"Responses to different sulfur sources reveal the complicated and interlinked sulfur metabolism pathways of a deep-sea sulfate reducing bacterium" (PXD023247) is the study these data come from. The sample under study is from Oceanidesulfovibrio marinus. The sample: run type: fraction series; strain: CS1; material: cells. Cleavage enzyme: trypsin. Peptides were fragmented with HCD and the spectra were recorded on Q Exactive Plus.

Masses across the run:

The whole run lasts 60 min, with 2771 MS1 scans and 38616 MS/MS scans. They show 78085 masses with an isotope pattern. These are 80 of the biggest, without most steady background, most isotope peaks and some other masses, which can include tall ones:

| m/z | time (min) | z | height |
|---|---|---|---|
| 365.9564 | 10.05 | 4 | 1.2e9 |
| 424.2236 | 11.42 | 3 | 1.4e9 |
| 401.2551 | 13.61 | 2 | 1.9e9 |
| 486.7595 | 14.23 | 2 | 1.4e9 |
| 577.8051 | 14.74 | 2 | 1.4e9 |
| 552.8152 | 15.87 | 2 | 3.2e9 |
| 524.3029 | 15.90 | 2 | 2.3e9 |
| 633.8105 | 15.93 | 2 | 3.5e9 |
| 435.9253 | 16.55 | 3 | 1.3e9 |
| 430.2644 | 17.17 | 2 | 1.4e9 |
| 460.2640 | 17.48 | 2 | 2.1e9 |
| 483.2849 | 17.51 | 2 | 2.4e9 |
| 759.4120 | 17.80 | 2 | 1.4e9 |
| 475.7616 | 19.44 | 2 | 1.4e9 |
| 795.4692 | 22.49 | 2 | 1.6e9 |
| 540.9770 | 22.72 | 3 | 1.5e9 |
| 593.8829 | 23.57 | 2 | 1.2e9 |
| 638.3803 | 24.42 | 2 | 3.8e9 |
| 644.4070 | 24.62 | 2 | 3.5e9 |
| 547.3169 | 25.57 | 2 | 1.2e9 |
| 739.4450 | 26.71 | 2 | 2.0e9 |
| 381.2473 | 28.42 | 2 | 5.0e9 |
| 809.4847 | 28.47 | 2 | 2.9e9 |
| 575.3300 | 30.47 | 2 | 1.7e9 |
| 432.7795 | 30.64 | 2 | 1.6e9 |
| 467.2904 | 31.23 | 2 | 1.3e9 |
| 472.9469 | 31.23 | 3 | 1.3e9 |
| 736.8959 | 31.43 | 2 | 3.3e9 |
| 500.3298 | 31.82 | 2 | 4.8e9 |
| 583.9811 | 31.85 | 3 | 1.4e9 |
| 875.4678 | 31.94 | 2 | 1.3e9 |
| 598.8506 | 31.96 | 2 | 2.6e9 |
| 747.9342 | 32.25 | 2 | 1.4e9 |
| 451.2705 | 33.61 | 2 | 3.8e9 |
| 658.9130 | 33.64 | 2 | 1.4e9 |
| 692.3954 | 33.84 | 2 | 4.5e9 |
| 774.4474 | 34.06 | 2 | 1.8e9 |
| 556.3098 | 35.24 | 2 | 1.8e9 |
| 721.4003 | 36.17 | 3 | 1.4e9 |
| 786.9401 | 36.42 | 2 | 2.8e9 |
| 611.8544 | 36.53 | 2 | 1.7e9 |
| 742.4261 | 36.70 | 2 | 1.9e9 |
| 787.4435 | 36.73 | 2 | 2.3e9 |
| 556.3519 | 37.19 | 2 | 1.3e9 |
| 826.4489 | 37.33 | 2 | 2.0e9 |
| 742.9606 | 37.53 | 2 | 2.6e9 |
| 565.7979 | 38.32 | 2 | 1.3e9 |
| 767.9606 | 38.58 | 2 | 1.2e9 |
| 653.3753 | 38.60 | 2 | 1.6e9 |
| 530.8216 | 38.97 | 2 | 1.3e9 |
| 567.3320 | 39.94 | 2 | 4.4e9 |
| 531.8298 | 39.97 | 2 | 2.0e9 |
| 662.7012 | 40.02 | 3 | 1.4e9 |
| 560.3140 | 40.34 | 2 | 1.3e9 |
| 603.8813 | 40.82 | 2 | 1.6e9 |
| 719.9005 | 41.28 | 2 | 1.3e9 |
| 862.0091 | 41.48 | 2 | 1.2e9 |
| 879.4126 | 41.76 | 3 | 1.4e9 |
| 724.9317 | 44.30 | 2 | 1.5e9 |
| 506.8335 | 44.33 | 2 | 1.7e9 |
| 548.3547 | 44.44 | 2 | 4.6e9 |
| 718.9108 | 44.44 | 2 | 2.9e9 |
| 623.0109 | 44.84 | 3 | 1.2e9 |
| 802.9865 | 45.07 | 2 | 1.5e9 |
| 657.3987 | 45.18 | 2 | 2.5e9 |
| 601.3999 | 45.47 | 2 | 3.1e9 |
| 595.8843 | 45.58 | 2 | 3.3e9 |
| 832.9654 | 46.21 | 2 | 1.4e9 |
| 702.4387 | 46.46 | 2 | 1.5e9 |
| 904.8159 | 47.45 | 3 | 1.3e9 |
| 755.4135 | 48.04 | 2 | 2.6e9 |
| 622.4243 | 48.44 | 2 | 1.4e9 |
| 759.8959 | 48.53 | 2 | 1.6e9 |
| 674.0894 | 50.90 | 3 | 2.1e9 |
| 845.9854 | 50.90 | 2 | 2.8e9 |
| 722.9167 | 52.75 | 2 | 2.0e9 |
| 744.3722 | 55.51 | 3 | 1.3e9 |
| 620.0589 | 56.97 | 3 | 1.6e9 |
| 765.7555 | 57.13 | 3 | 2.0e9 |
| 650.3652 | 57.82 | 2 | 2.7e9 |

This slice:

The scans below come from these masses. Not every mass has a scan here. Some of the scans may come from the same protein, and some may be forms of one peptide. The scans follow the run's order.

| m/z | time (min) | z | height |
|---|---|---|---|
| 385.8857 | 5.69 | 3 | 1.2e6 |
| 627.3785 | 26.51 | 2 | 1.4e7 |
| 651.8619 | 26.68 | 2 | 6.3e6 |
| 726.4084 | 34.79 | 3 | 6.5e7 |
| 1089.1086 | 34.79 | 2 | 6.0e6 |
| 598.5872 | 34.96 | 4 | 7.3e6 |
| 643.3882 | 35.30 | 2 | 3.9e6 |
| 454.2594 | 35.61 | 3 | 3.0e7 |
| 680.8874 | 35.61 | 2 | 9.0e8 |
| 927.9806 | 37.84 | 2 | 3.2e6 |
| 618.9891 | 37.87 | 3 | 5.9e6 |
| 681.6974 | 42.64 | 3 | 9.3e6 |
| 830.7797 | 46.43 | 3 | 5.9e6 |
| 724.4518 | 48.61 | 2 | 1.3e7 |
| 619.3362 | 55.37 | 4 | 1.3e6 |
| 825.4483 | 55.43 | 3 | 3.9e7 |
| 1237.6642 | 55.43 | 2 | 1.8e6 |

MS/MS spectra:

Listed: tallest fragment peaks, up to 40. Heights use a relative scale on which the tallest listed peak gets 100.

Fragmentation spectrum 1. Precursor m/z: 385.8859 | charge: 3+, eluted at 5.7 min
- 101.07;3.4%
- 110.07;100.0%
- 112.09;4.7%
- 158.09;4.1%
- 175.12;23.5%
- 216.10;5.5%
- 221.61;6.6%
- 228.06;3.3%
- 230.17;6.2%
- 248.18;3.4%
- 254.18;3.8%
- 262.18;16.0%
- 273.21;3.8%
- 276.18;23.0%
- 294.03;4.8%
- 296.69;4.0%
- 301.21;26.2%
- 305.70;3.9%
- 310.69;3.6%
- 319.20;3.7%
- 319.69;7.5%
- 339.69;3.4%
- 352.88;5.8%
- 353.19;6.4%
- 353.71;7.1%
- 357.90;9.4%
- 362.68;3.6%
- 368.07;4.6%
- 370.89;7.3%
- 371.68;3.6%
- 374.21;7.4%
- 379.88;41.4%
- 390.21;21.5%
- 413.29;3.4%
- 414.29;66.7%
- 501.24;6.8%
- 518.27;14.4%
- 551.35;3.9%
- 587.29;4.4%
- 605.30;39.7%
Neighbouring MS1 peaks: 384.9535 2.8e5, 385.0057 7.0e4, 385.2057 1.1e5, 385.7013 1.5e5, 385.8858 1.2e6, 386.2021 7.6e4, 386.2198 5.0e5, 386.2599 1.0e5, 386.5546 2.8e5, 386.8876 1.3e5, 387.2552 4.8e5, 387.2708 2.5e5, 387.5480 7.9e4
Leading candidate: (tmt)-ALHSQSQR
Probability correct: 99%
Protein: AAA family ATPase (DQK91_09810, A0A6P1ZH46)
Marked peaks: 101.07 -> immonium Q, 110.07 -> immonium H, 112.09 -> immonium R-NH3, 158.09 -> y1-NH3, 175.12 -> y1, 216.10 -> internal SQ, 230.17 -> tag ion, 273.21 -> a1, 276.18 -> b3^2, 301.21 -> b1, 310.69 -> b4-H2O^2, 319.69 -> b4^2, 362.68 -> y6-H2O^2, 371.68 -> y6^2, 379.88 -> precursor-H2O^3, 390.21 -> y3, 414.29 -> b2, 501.24 -> y4-NH3, 518.27 -> y4, 551.35 -> b3, 587.29 -> y5-H2O, 605.30 -> y5

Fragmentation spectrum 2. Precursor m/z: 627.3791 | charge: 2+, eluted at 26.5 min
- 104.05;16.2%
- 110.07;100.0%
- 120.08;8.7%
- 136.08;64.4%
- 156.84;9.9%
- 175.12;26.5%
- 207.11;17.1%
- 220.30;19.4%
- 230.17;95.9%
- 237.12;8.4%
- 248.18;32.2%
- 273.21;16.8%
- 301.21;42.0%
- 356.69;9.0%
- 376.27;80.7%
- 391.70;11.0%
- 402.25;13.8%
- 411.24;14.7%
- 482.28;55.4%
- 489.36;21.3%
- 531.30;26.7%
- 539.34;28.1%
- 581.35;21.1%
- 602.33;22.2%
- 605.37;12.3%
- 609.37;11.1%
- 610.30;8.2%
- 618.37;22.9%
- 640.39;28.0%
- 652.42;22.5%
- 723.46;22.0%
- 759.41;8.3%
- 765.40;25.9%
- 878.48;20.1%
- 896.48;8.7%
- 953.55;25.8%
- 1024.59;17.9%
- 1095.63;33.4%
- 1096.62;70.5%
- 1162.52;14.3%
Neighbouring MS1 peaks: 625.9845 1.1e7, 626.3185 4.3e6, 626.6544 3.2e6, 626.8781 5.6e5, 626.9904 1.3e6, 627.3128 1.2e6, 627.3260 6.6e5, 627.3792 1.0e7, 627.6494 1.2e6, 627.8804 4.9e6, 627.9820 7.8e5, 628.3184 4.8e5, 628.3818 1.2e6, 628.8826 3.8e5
Leading candidate: (tmt)-ATEAYLK(tmt)
Probability correct: 99%
Protein: SDR family oxidoreductase (E8L03_11170, A0ABX6NFR1)
Marked peaks: 136.08 -> immonium Y, 230.17 -> tag ion, 273.21 -> a1, 301.21 -> b1, 376.27 -> y1, 402.25 -> b2, 489.36 -> y2, 531.30 -> b3, 602.33 -> b4, 618.37 -> precursor-H2O^2, 652.42 -> y3, 723.46 -> y4, 765.40 -> b5, 878.48 -> b6, 953.55 -> y6

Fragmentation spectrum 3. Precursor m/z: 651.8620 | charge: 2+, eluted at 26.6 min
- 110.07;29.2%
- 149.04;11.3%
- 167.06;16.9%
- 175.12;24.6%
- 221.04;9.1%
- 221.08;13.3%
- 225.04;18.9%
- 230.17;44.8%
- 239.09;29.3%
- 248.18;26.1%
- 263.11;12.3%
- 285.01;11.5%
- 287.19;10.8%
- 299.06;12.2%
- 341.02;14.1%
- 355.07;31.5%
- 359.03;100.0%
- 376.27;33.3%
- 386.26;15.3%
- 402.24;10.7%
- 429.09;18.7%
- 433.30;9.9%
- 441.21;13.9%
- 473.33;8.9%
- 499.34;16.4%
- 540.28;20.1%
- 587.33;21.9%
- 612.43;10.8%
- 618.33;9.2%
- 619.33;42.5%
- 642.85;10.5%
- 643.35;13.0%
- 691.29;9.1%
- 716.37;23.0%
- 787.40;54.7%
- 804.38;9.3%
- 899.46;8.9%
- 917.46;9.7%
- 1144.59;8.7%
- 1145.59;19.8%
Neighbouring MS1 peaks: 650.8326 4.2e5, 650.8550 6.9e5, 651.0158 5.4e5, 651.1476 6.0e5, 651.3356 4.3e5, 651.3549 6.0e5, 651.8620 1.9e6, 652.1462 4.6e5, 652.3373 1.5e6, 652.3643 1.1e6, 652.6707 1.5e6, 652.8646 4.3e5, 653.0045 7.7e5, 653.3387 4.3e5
Leading candidate: (tmt)-GVLLGC(cam)AGNGR
Probability correct: 99%
Protein: SDR family oxidoreductase (E8L03_11170, A0ABX6NFR1)
Marked peaks: 175.12 -> y1, 230.17 -> tag ion, 287.19 -> b1, 386.26 -> b2, 499.34 -> b3, 612.43 -> b4, 642.85 -> precursor-H2O^2, 643.35 -> precursor-NH3^2, 691.29 -> y7, 804.38 -> y8, 917.46 -> y9

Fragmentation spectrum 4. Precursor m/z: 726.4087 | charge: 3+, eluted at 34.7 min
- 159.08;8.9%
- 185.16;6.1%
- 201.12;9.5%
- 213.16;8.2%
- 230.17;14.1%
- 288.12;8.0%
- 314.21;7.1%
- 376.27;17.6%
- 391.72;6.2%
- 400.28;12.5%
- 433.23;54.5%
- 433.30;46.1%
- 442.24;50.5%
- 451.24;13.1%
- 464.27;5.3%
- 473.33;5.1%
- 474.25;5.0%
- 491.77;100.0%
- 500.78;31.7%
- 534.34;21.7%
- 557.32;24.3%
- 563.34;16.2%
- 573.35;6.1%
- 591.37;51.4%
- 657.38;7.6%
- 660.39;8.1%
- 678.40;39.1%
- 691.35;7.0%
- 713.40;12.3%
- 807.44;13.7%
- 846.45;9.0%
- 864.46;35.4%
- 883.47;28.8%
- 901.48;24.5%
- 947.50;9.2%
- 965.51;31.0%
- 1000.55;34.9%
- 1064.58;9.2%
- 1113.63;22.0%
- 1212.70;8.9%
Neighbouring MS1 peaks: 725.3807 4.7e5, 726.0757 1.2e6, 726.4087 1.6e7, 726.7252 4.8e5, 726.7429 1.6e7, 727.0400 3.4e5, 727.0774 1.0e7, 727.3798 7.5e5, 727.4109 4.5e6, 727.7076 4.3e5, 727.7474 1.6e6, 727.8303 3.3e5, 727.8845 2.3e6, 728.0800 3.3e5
Leading candidate: (tmt)-VAPTDSTVLVTGESGTGK(tmt)
Probability correct: 99%
Protein: AAA family ATPase (DQK91_09810, A0A6P1ZH46)
Marked peaks: 159.08 -> internal TG, 185.16 -> internal VL-CO, 201.12 -> internal TV, 213.16 -> internal VL, 230.17 -> tag ion, 288.12 -> internal TGE, 314.21 -> internal TVL, 376.27 -> y1, 400.28 -> b2, 433.30 -> y2, 474.25 -> y8-H2O^2, 534.34 -> y3, 573.35 -> y4-H2O, 591.37 -> y4, 660.39 -> y5-H2O, 678.40 -> y5, 713.40 -> b5, 807.44 -> y6, 846.45 -> y7-H2O, 864.46 -> y7, 883.47 -> b7-H2O, 901.48 -> b7, 947.50 -> y8-H2O, 965.51 -> y8, 1000.55 -> b8, 1064.58 -> y9, 1113.63 -> b9, 1212.70 -> b10

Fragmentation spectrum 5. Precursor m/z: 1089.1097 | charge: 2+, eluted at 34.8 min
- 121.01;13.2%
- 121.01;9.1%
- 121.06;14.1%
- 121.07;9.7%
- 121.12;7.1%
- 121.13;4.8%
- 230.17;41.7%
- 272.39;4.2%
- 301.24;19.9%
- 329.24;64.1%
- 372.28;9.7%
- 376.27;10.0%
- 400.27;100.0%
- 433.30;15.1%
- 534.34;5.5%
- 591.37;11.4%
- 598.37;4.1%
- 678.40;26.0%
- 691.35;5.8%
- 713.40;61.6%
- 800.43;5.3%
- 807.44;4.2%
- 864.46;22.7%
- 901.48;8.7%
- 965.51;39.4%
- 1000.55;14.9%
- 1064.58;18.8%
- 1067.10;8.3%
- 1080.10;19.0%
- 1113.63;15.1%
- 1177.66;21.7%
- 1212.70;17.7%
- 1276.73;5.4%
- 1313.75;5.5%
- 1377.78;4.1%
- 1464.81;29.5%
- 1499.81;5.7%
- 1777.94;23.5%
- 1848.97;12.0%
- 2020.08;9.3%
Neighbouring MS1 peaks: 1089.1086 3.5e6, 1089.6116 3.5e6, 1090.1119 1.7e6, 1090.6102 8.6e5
Same neutral mass as scan 4, at another charge and at about the same time. Shared peaks include scan 4's y2, y3, y4, y5, y6, y7, y8 and y9.
Leading candidate: (tmt)-VAPTDSTVLVTGESGTGK(tmt)
Probability correct: 99%
Protein: AAA family ATPase (DQK91_09810, A0A6P1ZH46)
Marked peaks: 230.17 -> tag ion, 301.24 -> a1, 329.24 -> b1, 372.28 -> a2, 376.27 -> y1, 400.27 -> b2, 433.30 -> y2, 534.34 -> y3, 591.37 -> y4, 598.37 -> b4, 678.40 -> y5, 713.40 -> b5, 800.43 -> b6, 807.44 -> y6, 864.46 -> y7, 901.48 -> b7, 965.51 -> y8, 1000.55 -> b8, 1064.58 -> y9, 1080.10 -> precursor-H2O^2, 1113.63 -> b9, 1177.66 -> y10, 1212.70 -> b10, 1276.73 -> y11, 1313.75 -> b11, 1377.78 -> y12, 1464.81 -> y13, 1499.81 -> b13, 1777.94 -> y16, 1848.97 -> y17

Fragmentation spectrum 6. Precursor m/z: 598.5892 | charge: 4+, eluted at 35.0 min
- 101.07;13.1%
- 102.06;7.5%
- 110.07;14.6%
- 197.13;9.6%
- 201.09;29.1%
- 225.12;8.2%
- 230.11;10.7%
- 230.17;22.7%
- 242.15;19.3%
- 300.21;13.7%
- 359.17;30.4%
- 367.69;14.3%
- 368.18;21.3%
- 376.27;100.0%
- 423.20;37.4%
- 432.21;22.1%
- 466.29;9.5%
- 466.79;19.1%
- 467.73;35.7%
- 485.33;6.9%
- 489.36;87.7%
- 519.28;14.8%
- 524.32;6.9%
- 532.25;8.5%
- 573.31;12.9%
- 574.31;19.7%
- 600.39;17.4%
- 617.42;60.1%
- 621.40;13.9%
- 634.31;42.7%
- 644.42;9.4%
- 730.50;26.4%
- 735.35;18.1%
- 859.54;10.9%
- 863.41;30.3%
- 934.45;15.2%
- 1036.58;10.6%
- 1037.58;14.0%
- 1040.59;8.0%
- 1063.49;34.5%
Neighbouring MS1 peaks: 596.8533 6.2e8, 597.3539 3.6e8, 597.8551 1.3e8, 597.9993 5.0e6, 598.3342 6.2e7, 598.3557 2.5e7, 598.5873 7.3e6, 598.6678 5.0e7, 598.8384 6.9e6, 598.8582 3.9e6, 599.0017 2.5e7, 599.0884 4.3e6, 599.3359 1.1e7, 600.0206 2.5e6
Leading candidate: (tmt)-TSILHADTTPIGLAEEHK(tmt)
Probability correct: 40%
Protein: SDR family oxidoreductase (E8L03_11170, A0ABX6NFR1), if the peptide is right
Marked peaks: 102.06 -> immonium E, 110.07 -> immonium H, 230.17 -> tag ion, 376.27 -> y1, 644.42 -> b4

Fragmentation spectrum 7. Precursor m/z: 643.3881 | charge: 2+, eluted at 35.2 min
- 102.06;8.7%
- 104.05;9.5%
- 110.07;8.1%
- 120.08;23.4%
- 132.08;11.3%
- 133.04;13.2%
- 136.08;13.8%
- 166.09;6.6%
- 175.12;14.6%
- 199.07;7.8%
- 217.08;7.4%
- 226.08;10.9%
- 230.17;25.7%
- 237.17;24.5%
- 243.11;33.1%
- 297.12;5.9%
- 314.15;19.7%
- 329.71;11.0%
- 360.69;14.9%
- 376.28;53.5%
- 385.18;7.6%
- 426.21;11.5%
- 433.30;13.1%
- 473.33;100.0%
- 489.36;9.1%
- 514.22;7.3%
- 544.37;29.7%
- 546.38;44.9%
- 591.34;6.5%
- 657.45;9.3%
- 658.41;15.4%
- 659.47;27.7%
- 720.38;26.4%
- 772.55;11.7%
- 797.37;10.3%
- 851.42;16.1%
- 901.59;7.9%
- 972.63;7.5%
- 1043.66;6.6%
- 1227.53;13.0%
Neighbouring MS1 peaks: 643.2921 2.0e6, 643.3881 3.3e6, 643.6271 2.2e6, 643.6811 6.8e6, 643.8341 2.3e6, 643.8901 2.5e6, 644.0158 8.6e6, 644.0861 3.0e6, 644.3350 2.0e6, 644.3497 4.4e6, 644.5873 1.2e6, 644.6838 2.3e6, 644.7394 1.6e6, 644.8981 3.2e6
Leading candidate: NQAAEILGIK(tmt)
Probability correct: 99%
Protein: AAA family ATPase (DQK91_09810, A0A6P1ZH46)
Marked peaks: 102.06 -> immonium E, 226.08 -> b2-NH3, 230.17 -> tag ion, 243.11 -> b2, 297.12 -> b3-NH3, 314.15 -> b3, 376.28 -> y1, 385.18 -> b4, 489.36 -> y2, 514.22 -> b5, 546.38 -> y3, 659.47 -> y4, 772.55 -> y5, 901.59 -> y6, 972.63 -> y7, 1043.66 -> y8

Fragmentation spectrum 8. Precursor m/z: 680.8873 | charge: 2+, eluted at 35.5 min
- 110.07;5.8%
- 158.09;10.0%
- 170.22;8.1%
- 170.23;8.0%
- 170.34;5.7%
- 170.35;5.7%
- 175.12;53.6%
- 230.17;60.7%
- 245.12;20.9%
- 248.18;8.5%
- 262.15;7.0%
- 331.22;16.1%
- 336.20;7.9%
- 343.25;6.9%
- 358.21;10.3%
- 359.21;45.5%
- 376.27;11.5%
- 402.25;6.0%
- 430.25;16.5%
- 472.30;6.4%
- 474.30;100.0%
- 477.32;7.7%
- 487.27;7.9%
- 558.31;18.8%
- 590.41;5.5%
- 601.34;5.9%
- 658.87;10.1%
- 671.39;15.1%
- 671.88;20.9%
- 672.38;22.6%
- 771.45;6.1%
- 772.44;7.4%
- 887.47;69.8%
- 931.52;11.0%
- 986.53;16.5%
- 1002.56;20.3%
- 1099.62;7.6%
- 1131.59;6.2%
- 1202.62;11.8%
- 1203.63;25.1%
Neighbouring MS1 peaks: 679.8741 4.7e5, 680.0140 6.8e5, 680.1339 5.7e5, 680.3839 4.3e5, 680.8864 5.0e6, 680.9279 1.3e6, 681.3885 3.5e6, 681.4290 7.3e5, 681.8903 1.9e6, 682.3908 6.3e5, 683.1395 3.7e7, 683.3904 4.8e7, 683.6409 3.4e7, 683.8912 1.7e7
Leading candidate: (tmt)-EAGALTDVLSR
Probability correct: 99%
Protein: Triosephosphate isomerase (tpiA, A0ABX6NBZ8)
Marked peaks: 158.09 -> y1-NH3, 175.12 -> y1, 230.17 -> tag ion, 245.12 -> y2-NH3, 262.15 -> y2, 331.22 -> a1, 358.21 -> y3-NH3, 359.21 -> b1, 402.25 -> a2, 430.25 -> b2, 474.30 -> y4, 487.27 -> b3, 558.31 -> b4, 671.39 -> b5, 671.88 -> precursor-H2O^2, 672.38 -> precursor-H2O^2 iso1, 772.44 -> b6, 887.47 -> b7, 931.52 -> y9, 986.53 -> b8, 1002.56 -> y10, 1099.62 -> b9

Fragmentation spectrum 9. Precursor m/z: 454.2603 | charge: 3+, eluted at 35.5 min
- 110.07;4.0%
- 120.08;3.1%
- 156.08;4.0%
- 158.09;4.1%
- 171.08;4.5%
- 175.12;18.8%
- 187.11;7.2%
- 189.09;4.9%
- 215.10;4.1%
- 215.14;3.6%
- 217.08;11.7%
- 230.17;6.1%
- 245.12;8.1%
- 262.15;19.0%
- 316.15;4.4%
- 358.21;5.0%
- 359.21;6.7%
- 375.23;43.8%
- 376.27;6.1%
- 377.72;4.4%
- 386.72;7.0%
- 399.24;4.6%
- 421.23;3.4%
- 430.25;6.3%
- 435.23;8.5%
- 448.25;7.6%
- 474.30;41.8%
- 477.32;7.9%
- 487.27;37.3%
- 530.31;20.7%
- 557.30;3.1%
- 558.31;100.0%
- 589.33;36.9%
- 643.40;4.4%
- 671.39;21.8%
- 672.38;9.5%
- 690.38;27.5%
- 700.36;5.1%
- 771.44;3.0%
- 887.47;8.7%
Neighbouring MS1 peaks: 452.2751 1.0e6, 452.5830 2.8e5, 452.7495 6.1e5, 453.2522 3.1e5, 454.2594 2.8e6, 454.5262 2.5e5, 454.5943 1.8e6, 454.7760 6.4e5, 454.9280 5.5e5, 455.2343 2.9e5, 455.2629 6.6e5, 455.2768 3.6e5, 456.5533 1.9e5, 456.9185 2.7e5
Same neutral mass as scan 8, at another charge and at about the same time. The peaks in common include scan 8's b2, b3, b4, b5, b7, y1, y2 and y4.
Leading candidate: (tmt)-EAGALTDVLSR
Probability correct: 99%
Protein: Triosephosphate isomerase (tpiA, A0ABX6NBZ8)
Marked peaks: 158.09 -> y1-NH3, 175.12 -> y1, 187.11 -> internal DV-CO, 189.09 -> internal TD-CO, 215.10 -> internal DV, 215.14 -> internal LT, 217.08 -> internal TD, 230.17 -> tag ion, 245.12 -> y2-NH3, 262.15 -> y2, 316.15 -> internal TDV, 358.21 -> y3-NH3, 359.21 -> b1, 375.23 -> y3, 430.25 -> b2, 448.25 -> precursor-H2O^3, 474.30 -> y4, 487.27 -> b3, 530.31 -> a4, 558.31 -> b4, 589.33 -> y5, 643.40 -> a5, 671.39 -> b5, 690.38 -> y6, 887.47 -> b7

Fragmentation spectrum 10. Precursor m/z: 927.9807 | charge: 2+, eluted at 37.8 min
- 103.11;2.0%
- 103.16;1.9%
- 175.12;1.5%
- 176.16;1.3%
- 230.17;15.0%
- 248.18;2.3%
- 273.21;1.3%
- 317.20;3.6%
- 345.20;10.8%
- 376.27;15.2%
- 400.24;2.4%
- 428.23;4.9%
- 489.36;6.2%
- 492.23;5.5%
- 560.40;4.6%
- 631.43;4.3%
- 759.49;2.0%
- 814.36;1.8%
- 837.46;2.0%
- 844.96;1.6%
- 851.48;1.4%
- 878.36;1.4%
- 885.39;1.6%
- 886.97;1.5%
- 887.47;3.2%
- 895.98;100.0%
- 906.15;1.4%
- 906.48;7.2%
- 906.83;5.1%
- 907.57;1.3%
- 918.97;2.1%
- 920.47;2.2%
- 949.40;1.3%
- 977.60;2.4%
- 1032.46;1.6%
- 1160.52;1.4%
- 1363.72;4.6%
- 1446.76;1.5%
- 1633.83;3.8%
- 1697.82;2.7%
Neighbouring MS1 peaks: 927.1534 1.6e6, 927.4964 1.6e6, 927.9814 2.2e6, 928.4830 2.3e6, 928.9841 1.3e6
Leading candidate: (tmt)-DM(ox)PC(cam)EAFQAALK(tmt)
Probability correct: 99%
Protein: SDR family oxidoreductase (E8L03_11170, A0ABX6NFR1)
Marked peaks: 230.17 -> tag ion, 317.20 -> a1, 345.20 -> b1, 376.27 -> y1, 428.23 -> b2-CH4SO, 489.36 -> y2, 492.23 -> b2, 560.40 -> y3, 631.43 -> y4, 759.49 -> y5, 814.36 -> b5-CH4SO, 878.36 -> b5, 885.39 -> b6-CH4SO, 895.98 -> precursor-CH4SO^2, 918.97 -> precursor-H2O^2, 949.40 -> b6, 977.60 -> y7, 1032.46 -> b7-CH4SO, 1160.52 -> b8-CH4SO, 1363.72 -> y10, 1446.76 -> y11-CH4SO

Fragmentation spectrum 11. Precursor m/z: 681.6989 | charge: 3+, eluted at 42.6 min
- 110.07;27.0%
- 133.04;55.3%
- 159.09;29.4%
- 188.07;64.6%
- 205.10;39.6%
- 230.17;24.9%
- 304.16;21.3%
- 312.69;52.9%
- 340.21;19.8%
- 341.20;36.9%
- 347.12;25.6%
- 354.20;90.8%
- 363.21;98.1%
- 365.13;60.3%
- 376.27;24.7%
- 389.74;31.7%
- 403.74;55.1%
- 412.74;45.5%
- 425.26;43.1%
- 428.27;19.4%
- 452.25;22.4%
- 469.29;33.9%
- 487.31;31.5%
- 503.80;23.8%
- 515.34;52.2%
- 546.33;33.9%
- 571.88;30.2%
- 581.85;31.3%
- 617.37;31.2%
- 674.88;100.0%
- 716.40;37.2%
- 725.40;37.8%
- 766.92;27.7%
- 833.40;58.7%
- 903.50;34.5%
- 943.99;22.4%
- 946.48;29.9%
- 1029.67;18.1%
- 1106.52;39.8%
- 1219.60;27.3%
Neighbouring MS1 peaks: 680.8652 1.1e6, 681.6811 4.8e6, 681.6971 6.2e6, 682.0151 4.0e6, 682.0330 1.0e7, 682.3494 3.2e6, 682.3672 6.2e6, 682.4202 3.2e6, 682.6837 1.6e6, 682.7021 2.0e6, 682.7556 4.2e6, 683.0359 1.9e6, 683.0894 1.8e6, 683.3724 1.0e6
Leading candidate: (tmt)-SGLHTVLC(cam)IGETLEER
Probability correct: 99%
Protein: Triosephosphate isomerase (tpiA, A0ABX6NBZ8)
Marked peaks: 110.07 -> immonium H, 133.04 -> immonium C(cam), 230.17 -> tag ion, 304.16 -> y2, 312.69 -> b4^2, 354.20 -> b5-H2O^2, 363.21 -> b5^2, 403.74 -> b6-H2O^2, 412.74 -> b6^2, 469.29 -> b7^2, 487.31 -> b3, 833.40 -> y7, 946.48 -> y8, 1106.52 -> y9, 1219.60 -> y10

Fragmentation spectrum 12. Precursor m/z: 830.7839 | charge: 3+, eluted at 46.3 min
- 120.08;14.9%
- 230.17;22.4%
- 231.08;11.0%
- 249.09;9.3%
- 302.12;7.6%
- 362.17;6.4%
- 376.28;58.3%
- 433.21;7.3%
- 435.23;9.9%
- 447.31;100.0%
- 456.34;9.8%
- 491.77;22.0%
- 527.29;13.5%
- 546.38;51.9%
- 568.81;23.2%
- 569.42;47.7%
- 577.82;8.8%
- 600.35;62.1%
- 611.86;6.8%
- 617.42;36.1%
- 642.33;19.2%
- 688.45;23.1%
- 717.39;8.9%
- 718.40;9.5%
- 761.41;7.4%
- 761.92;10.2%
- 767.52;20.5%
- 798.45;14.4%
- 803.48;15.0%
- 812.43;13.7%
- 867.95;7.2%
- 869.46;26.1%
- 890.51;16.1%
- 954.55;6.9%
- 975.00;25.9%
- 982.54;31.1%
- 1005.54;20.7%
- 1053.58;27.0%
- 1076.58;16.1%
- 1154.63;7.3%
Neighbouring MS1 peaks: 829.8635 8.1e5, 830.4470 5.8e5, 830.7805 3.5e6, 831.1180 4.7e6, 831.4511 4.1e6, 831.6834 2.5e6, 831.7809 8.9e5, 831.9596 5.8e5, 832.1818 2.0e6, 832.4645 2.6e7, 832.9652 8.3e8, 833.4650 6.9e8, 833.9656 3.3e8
Leading candidate: (tmt)-EAGLPDGIATM(ox)LADSDAAVAK(tmt)
Probability correct: 90%
Protein: SDR family oxidoreductase (E8L03_11170, A0ABX6NFR1)
Marked peaks: 230.17 -> tag ion, 231.08 -> internal TM(ox)-H2O, 249.09 -> internal TM(ox), 362.17 -> internal TM(ox)L, 376.28 -> y1, 433.21 -> internal IATM(ox), 447.31 -> y2, 546.38 -> y3, 600.35 -> b4, 617.42 -> y4, 688.45 -> y5, 803.48 -> y6, 812.43 -> b6, 869.46 -> b7, 890.51 -> y7, 954.55 -> a8, 982.54 -> b8, 1005.54 -> y8, 1053.58 -> b9, 1076.58 -> y9, 1154.63 -> b10

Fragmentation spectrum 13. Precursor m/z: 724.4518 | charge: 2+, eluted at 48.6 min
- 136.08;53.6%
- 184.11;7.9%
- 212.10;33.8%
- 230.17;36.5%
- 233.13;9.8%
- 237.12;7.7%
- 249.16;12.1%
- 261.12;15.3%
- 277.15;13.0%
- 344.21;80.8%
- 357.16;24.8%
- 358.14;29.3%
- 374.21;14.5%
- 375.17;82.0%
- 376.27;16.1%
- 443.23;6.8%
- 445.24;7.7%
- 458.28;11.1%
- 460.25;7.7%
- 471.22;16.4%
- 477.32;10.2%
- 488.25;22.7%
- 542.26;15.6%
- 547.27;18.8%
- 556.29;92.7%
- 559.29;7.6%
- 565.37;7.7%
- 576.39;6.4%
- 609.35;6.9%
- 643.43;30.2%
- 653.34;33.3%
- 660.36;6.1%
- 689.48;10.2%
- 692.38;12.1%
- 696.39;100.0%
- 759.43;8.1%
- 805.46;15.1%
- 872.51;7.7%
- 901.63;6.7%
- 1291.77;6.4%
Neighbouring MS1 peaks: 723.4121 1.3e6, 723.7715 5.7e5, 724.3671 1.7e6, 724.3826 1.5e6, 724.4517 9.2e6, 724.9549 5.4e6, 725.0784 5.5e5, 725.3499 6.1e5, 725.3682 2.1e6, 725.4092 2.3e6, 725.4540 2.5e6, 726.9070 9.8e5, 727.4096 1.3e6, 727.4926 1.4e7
Leading candidate: (tmt)-MADLVLVTK(tmt)
Probability correct: 90%
Protein: CobW/HypB/UreG nucleotide-binding domain-containing protein (E8L03_11715, A0ABX6NH10)
Marked peaks: 230.17 -> tag ion, 376.27 -> y1, 477.32 -> y2, 547.27 -> b3, 576.39 -> y3, 660.36 -> b4, 689.48 -> y4, 759.43 -> b5, 872.51 -> b6, 901.63 -> y6

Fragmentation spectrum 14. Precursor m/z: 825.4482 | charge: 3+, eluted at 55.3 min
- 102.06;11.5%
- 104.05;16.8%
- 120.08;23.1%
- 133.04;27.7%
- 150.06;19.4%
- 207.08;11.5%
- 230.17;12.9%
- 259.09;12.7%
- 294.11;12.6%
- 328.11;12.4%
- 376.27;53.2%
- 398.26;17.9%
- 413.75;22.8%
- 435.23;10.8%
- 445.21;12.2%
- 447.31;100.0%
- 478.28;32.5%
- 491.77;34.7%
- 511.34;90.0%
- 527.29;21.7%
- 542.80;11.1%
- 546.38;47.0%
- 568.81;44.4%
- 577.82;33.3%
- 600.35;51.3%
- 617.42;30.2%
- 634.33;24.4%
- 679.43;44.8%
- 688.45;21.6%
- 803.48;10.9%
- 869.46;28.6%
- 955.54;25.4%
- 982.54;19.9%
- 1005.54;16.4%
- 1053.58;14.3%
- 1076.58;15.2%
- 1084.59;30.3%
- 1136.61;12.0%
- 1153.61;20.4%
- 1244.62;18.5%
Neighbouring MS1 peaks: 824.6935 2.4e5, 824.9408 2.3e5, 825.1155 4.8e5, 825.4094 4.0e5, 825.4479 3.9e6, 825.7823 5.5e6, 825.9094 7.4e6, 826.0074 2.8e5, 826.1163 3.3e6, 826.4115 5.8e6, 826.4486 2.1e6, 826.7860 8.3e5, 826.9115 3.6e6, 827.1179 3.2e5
Compared with scan 12, this peptide measures about 16.01 Da lighter. Recurring here: scan 12's y1, y2, y3, y4, y5, y6, y8 and y9.
Leading candidate: (tmt)-EAGLPDGIATMLADSDAAVAK(tmt)
Probability correct: 99%
Protein: SDR family oxidoreductase (E8L03_11170, A0ABX6NFR1)
Marked peaks: 102.06 -> immonium E, 104.05 -> immonium M, 230.17 -> tag ion, 376.27 -> y1, 447.31 -> y2, 546.38 -> y3, 600.35 -> b4, 617.42 -> y4, 688.45 -> y5, 803.48 -> y6, 869.46 -> b7, 982.54 -> b8, 1005.54 -> y8, 1053.58 -> b9, 1076.58 -> y9, 1136.61 -> b10-H2O

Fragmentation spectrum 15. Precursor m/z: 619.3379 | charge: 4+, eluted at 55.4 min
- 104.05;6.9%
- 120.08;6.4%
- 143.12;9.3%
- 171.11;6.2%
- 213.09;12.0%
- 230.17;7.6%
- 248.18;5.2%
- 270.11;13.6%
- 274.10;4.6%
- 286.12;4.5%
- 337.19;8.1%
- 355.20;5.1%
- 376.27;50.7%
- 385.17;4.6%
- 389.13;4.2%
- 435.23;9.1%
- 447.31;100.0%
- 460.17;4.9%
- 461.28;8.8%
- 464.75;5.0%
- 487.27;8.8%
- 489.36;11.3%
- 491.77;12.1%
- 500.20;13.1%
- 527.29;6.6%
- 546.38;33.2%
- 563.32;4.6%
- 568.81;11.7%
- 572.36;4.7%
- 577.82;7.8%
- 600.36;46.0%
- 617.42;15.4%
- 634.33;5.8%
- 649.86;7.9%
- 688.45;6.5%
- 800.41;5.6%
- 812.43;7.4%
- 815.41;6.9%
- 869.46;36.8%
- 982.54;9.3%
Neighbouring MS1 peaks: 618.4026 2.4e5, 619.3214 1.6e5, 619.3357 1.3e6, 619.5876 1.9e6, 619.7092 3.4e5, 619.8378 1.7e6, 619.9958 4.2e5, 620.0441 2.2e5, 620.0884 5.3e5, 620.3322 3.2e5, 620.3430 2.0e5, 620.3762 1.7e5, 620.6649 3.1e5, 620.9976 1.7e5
Same neutral mass as scan 14, in a different charge state and at about the same time. The peaks in common include scan 14's b4, b7, b8, y1, y2, y3, y4 and y5.
Leading candidate: (tmt)-EAGLPDGIATMLADSDAAVAK(tmt)
Probability correct: 99%
Protein: SDR family oxidoreductase (E8L03_11170, A0ABX6NFR1)
Marked peaks: 104.05 -> immonium M, 143.12 -> internal GL-CO, 171.11 -> internal GL, 213.09 -> internal PD, 230.17 -> tag ion, 270.11 -> internal PDG, 274.10 -> internal ADS, 376.27 -> y1, 389.13 -> internal ADSD, 447.31 -> y2, 487.27 -> b3, 546.38 -> y3, 572.36 -> a4, 600.36 -> b4, 617.42 -> y4, 688.45 -> y5, 812.43 -> b6, 869.46 -> b7, 982.54 -> b8

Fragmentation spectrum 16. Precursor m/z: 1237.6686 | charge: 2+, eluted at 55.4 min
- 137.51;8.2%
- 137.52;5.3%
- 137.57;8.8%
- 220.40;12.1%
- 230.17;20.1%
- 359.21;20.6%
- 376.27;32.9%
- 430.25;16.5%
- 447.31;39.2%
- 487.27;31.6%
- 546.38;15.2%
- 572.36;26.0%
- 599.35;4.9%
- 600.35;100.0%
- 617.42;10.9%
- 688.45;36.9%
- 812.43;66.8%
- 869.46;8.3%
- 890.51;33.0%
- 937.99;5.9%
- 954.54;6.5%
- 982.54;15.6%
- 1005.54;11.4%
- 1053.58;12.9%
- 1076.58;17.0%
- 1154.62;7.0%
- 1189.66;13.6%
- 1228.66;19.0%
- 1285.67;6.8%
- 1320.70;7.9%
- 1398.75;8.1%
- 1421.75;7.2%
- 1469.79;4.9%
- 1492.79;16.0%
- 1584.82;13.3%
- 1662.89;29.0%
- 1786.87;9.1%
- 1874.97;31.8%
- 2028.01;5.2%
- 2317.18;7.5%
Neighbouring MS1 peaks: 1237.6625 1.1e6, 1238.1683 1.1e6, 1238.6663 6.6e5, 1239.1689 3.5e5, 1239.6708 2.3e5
The same neutral mass as scan 14, in a different charge state and at about the same time. Recurring here: scan 14's b9, y1, y2, y3, y4, y5, y8 and y9.
Leading candidate: (tmt)-EAGLPDGIATMLADSDAAVAK(tmt)
Probability correct: 99%
Protein: SDR family oxidoreductase (E8L03_11170, A0ABX6NFR1)
Marked peaks: 230.17 -> tag ion, 359.21 -> b1, 376.27 -> y1, 430.25 -> b2, 447.31 -> y2, 487.27 -> b3, 546.38 -> y3, 572.36 -> a4, 600.35 -> b4, 617.42 -> y4, 688.45 -> y5, 812.43 -> b6, 869.46 -> b7, 890.51 -> y7, 937.99 -> y17^2, 954.54 -> a8, 982.54 -> b8, 1005.54 -> y8, 1053.58 -> b9, 1076.58 -> y9, 1154.62 -> b10, 1189.66 -> y10, 1228.66 -> precursor-H2O^2, 1285.67 -> b11, 1320.70 -> y11, 1398.75 -> b12, 1421.75 -> y12, 1469.79 -> b13, 1492.79 -> y13, 1584.82 -> b14, 1662.89 -> y15, 1786.87 -> b16, 1874.97 -> y17, 2028.01 -> b19

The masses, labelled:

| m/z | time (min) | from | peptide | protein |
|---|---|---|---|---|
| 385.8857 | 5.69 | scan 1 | (tmt)-ALHSQSQR | AAA family ATPase (A0A6P1ZH46) |
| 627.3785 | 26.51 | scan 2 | (tmt)-ATEAYLK(tmt) | SDR family oxidoreductase (A0ABX6NFR1) |
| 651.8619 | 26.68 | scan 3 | (tmt)-GVLLGC(cam)AGNGR | SDR family oxidoreductase (A0ABX6NFR1) |
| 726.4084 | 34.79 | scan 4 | (tmt)-VAPTDSTVLVTGESGTGK(tmt) | AAA family ATPase (A0A6P1ZH46) |
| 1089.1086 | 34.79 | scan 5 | (tmt)-VAPTDSTVLVTGESGTGK(tmt) | AAA family ATPase (A0A6P1ZH46) |
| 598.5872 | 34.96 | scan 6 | (tmt)-TSILHADTTPIGLAEEHK(tmt) (only a guess) | SDR family oxidoreductase (A0ABX6NFR1), if the peptide is right |
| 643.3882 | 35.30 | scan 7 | NQAAEILGIK(tmt) | AAA family ATPase (A0A6P1ZH46) |
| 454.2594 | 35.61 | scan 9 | (tmt)-EAGALTDVLSR | tpiA |
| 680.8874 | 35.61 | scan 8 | (tmt)-EAGALTDVLSR | tpiA |
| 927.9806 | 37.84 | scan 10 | (tmt)-DM(ox)PC(cam)EAFQAALK(tmt) | SDR family oxidoreductase (A0ABX6NFR1) |
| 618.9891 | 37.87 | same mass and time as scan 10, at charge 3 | (tmt)-DM(ox)PC(cam)EAFQAALK(tmt) | SDR family oxidoreductase (A0ABX6NFR1) |
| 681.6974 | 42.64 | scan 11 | (tmt)-SGLHTVLC(cam)IGETLEER | tpiA |
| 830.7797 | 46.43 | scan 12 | (tmt)-EAGLPDGIATM(ox)LADSDAAVAK(tmt) | SDR family oxidoreductase (A0ABX6NFR1) |
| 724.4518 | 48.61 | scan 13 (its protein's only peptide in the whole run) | (tmt)-MADLVLVTK(tmt) | CobW/HypB/UreG nucleotide-binding domain-containing protein (A0ABX6NH10) (rests on one peptide) |
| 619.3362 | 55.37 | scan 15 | (tmt)-EAGLPDGIATMLADSDAAVAK(tmt) | SDR family oxidoreductase (A0ABX6NFR1) |
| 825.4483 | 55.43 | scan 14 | (tmt)-EAGLPDGIATMLADSDAAVAK(tmt) | SDR family oxidoreductase (A0ABX6NFR1) |
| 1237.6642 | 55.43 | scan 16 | (tmt)-EAGLPDGIATMLADSDAAVAK(tmt) | SDR family oxidoreductase (A0ABX6NFR1) |

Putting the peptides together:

- Scans 1, 4, 5 and 7: 3 peptides of AAA family ATPase (DQK91_09810, A0A6P1ZH46). These scans cover residues 25-42, 48-55 and 311-320 of its 335 residues.
- Scans 2, 3, 10, 12, 14, 15 and 16: 4 peptides of SDR family oxidoreductase (E8L03_11170, A0ABX6NFR1). These scans cover residues 120-126, 155-165 and 221-253 of its 282 residues. Scan 6 may belong here too.
- Scans 8, 9 and 11: 2 peptides of Triosephosphate isomerase (tpiA, A0ABX6NBZ8). These scans cover residues 120-146 of its 250 residues.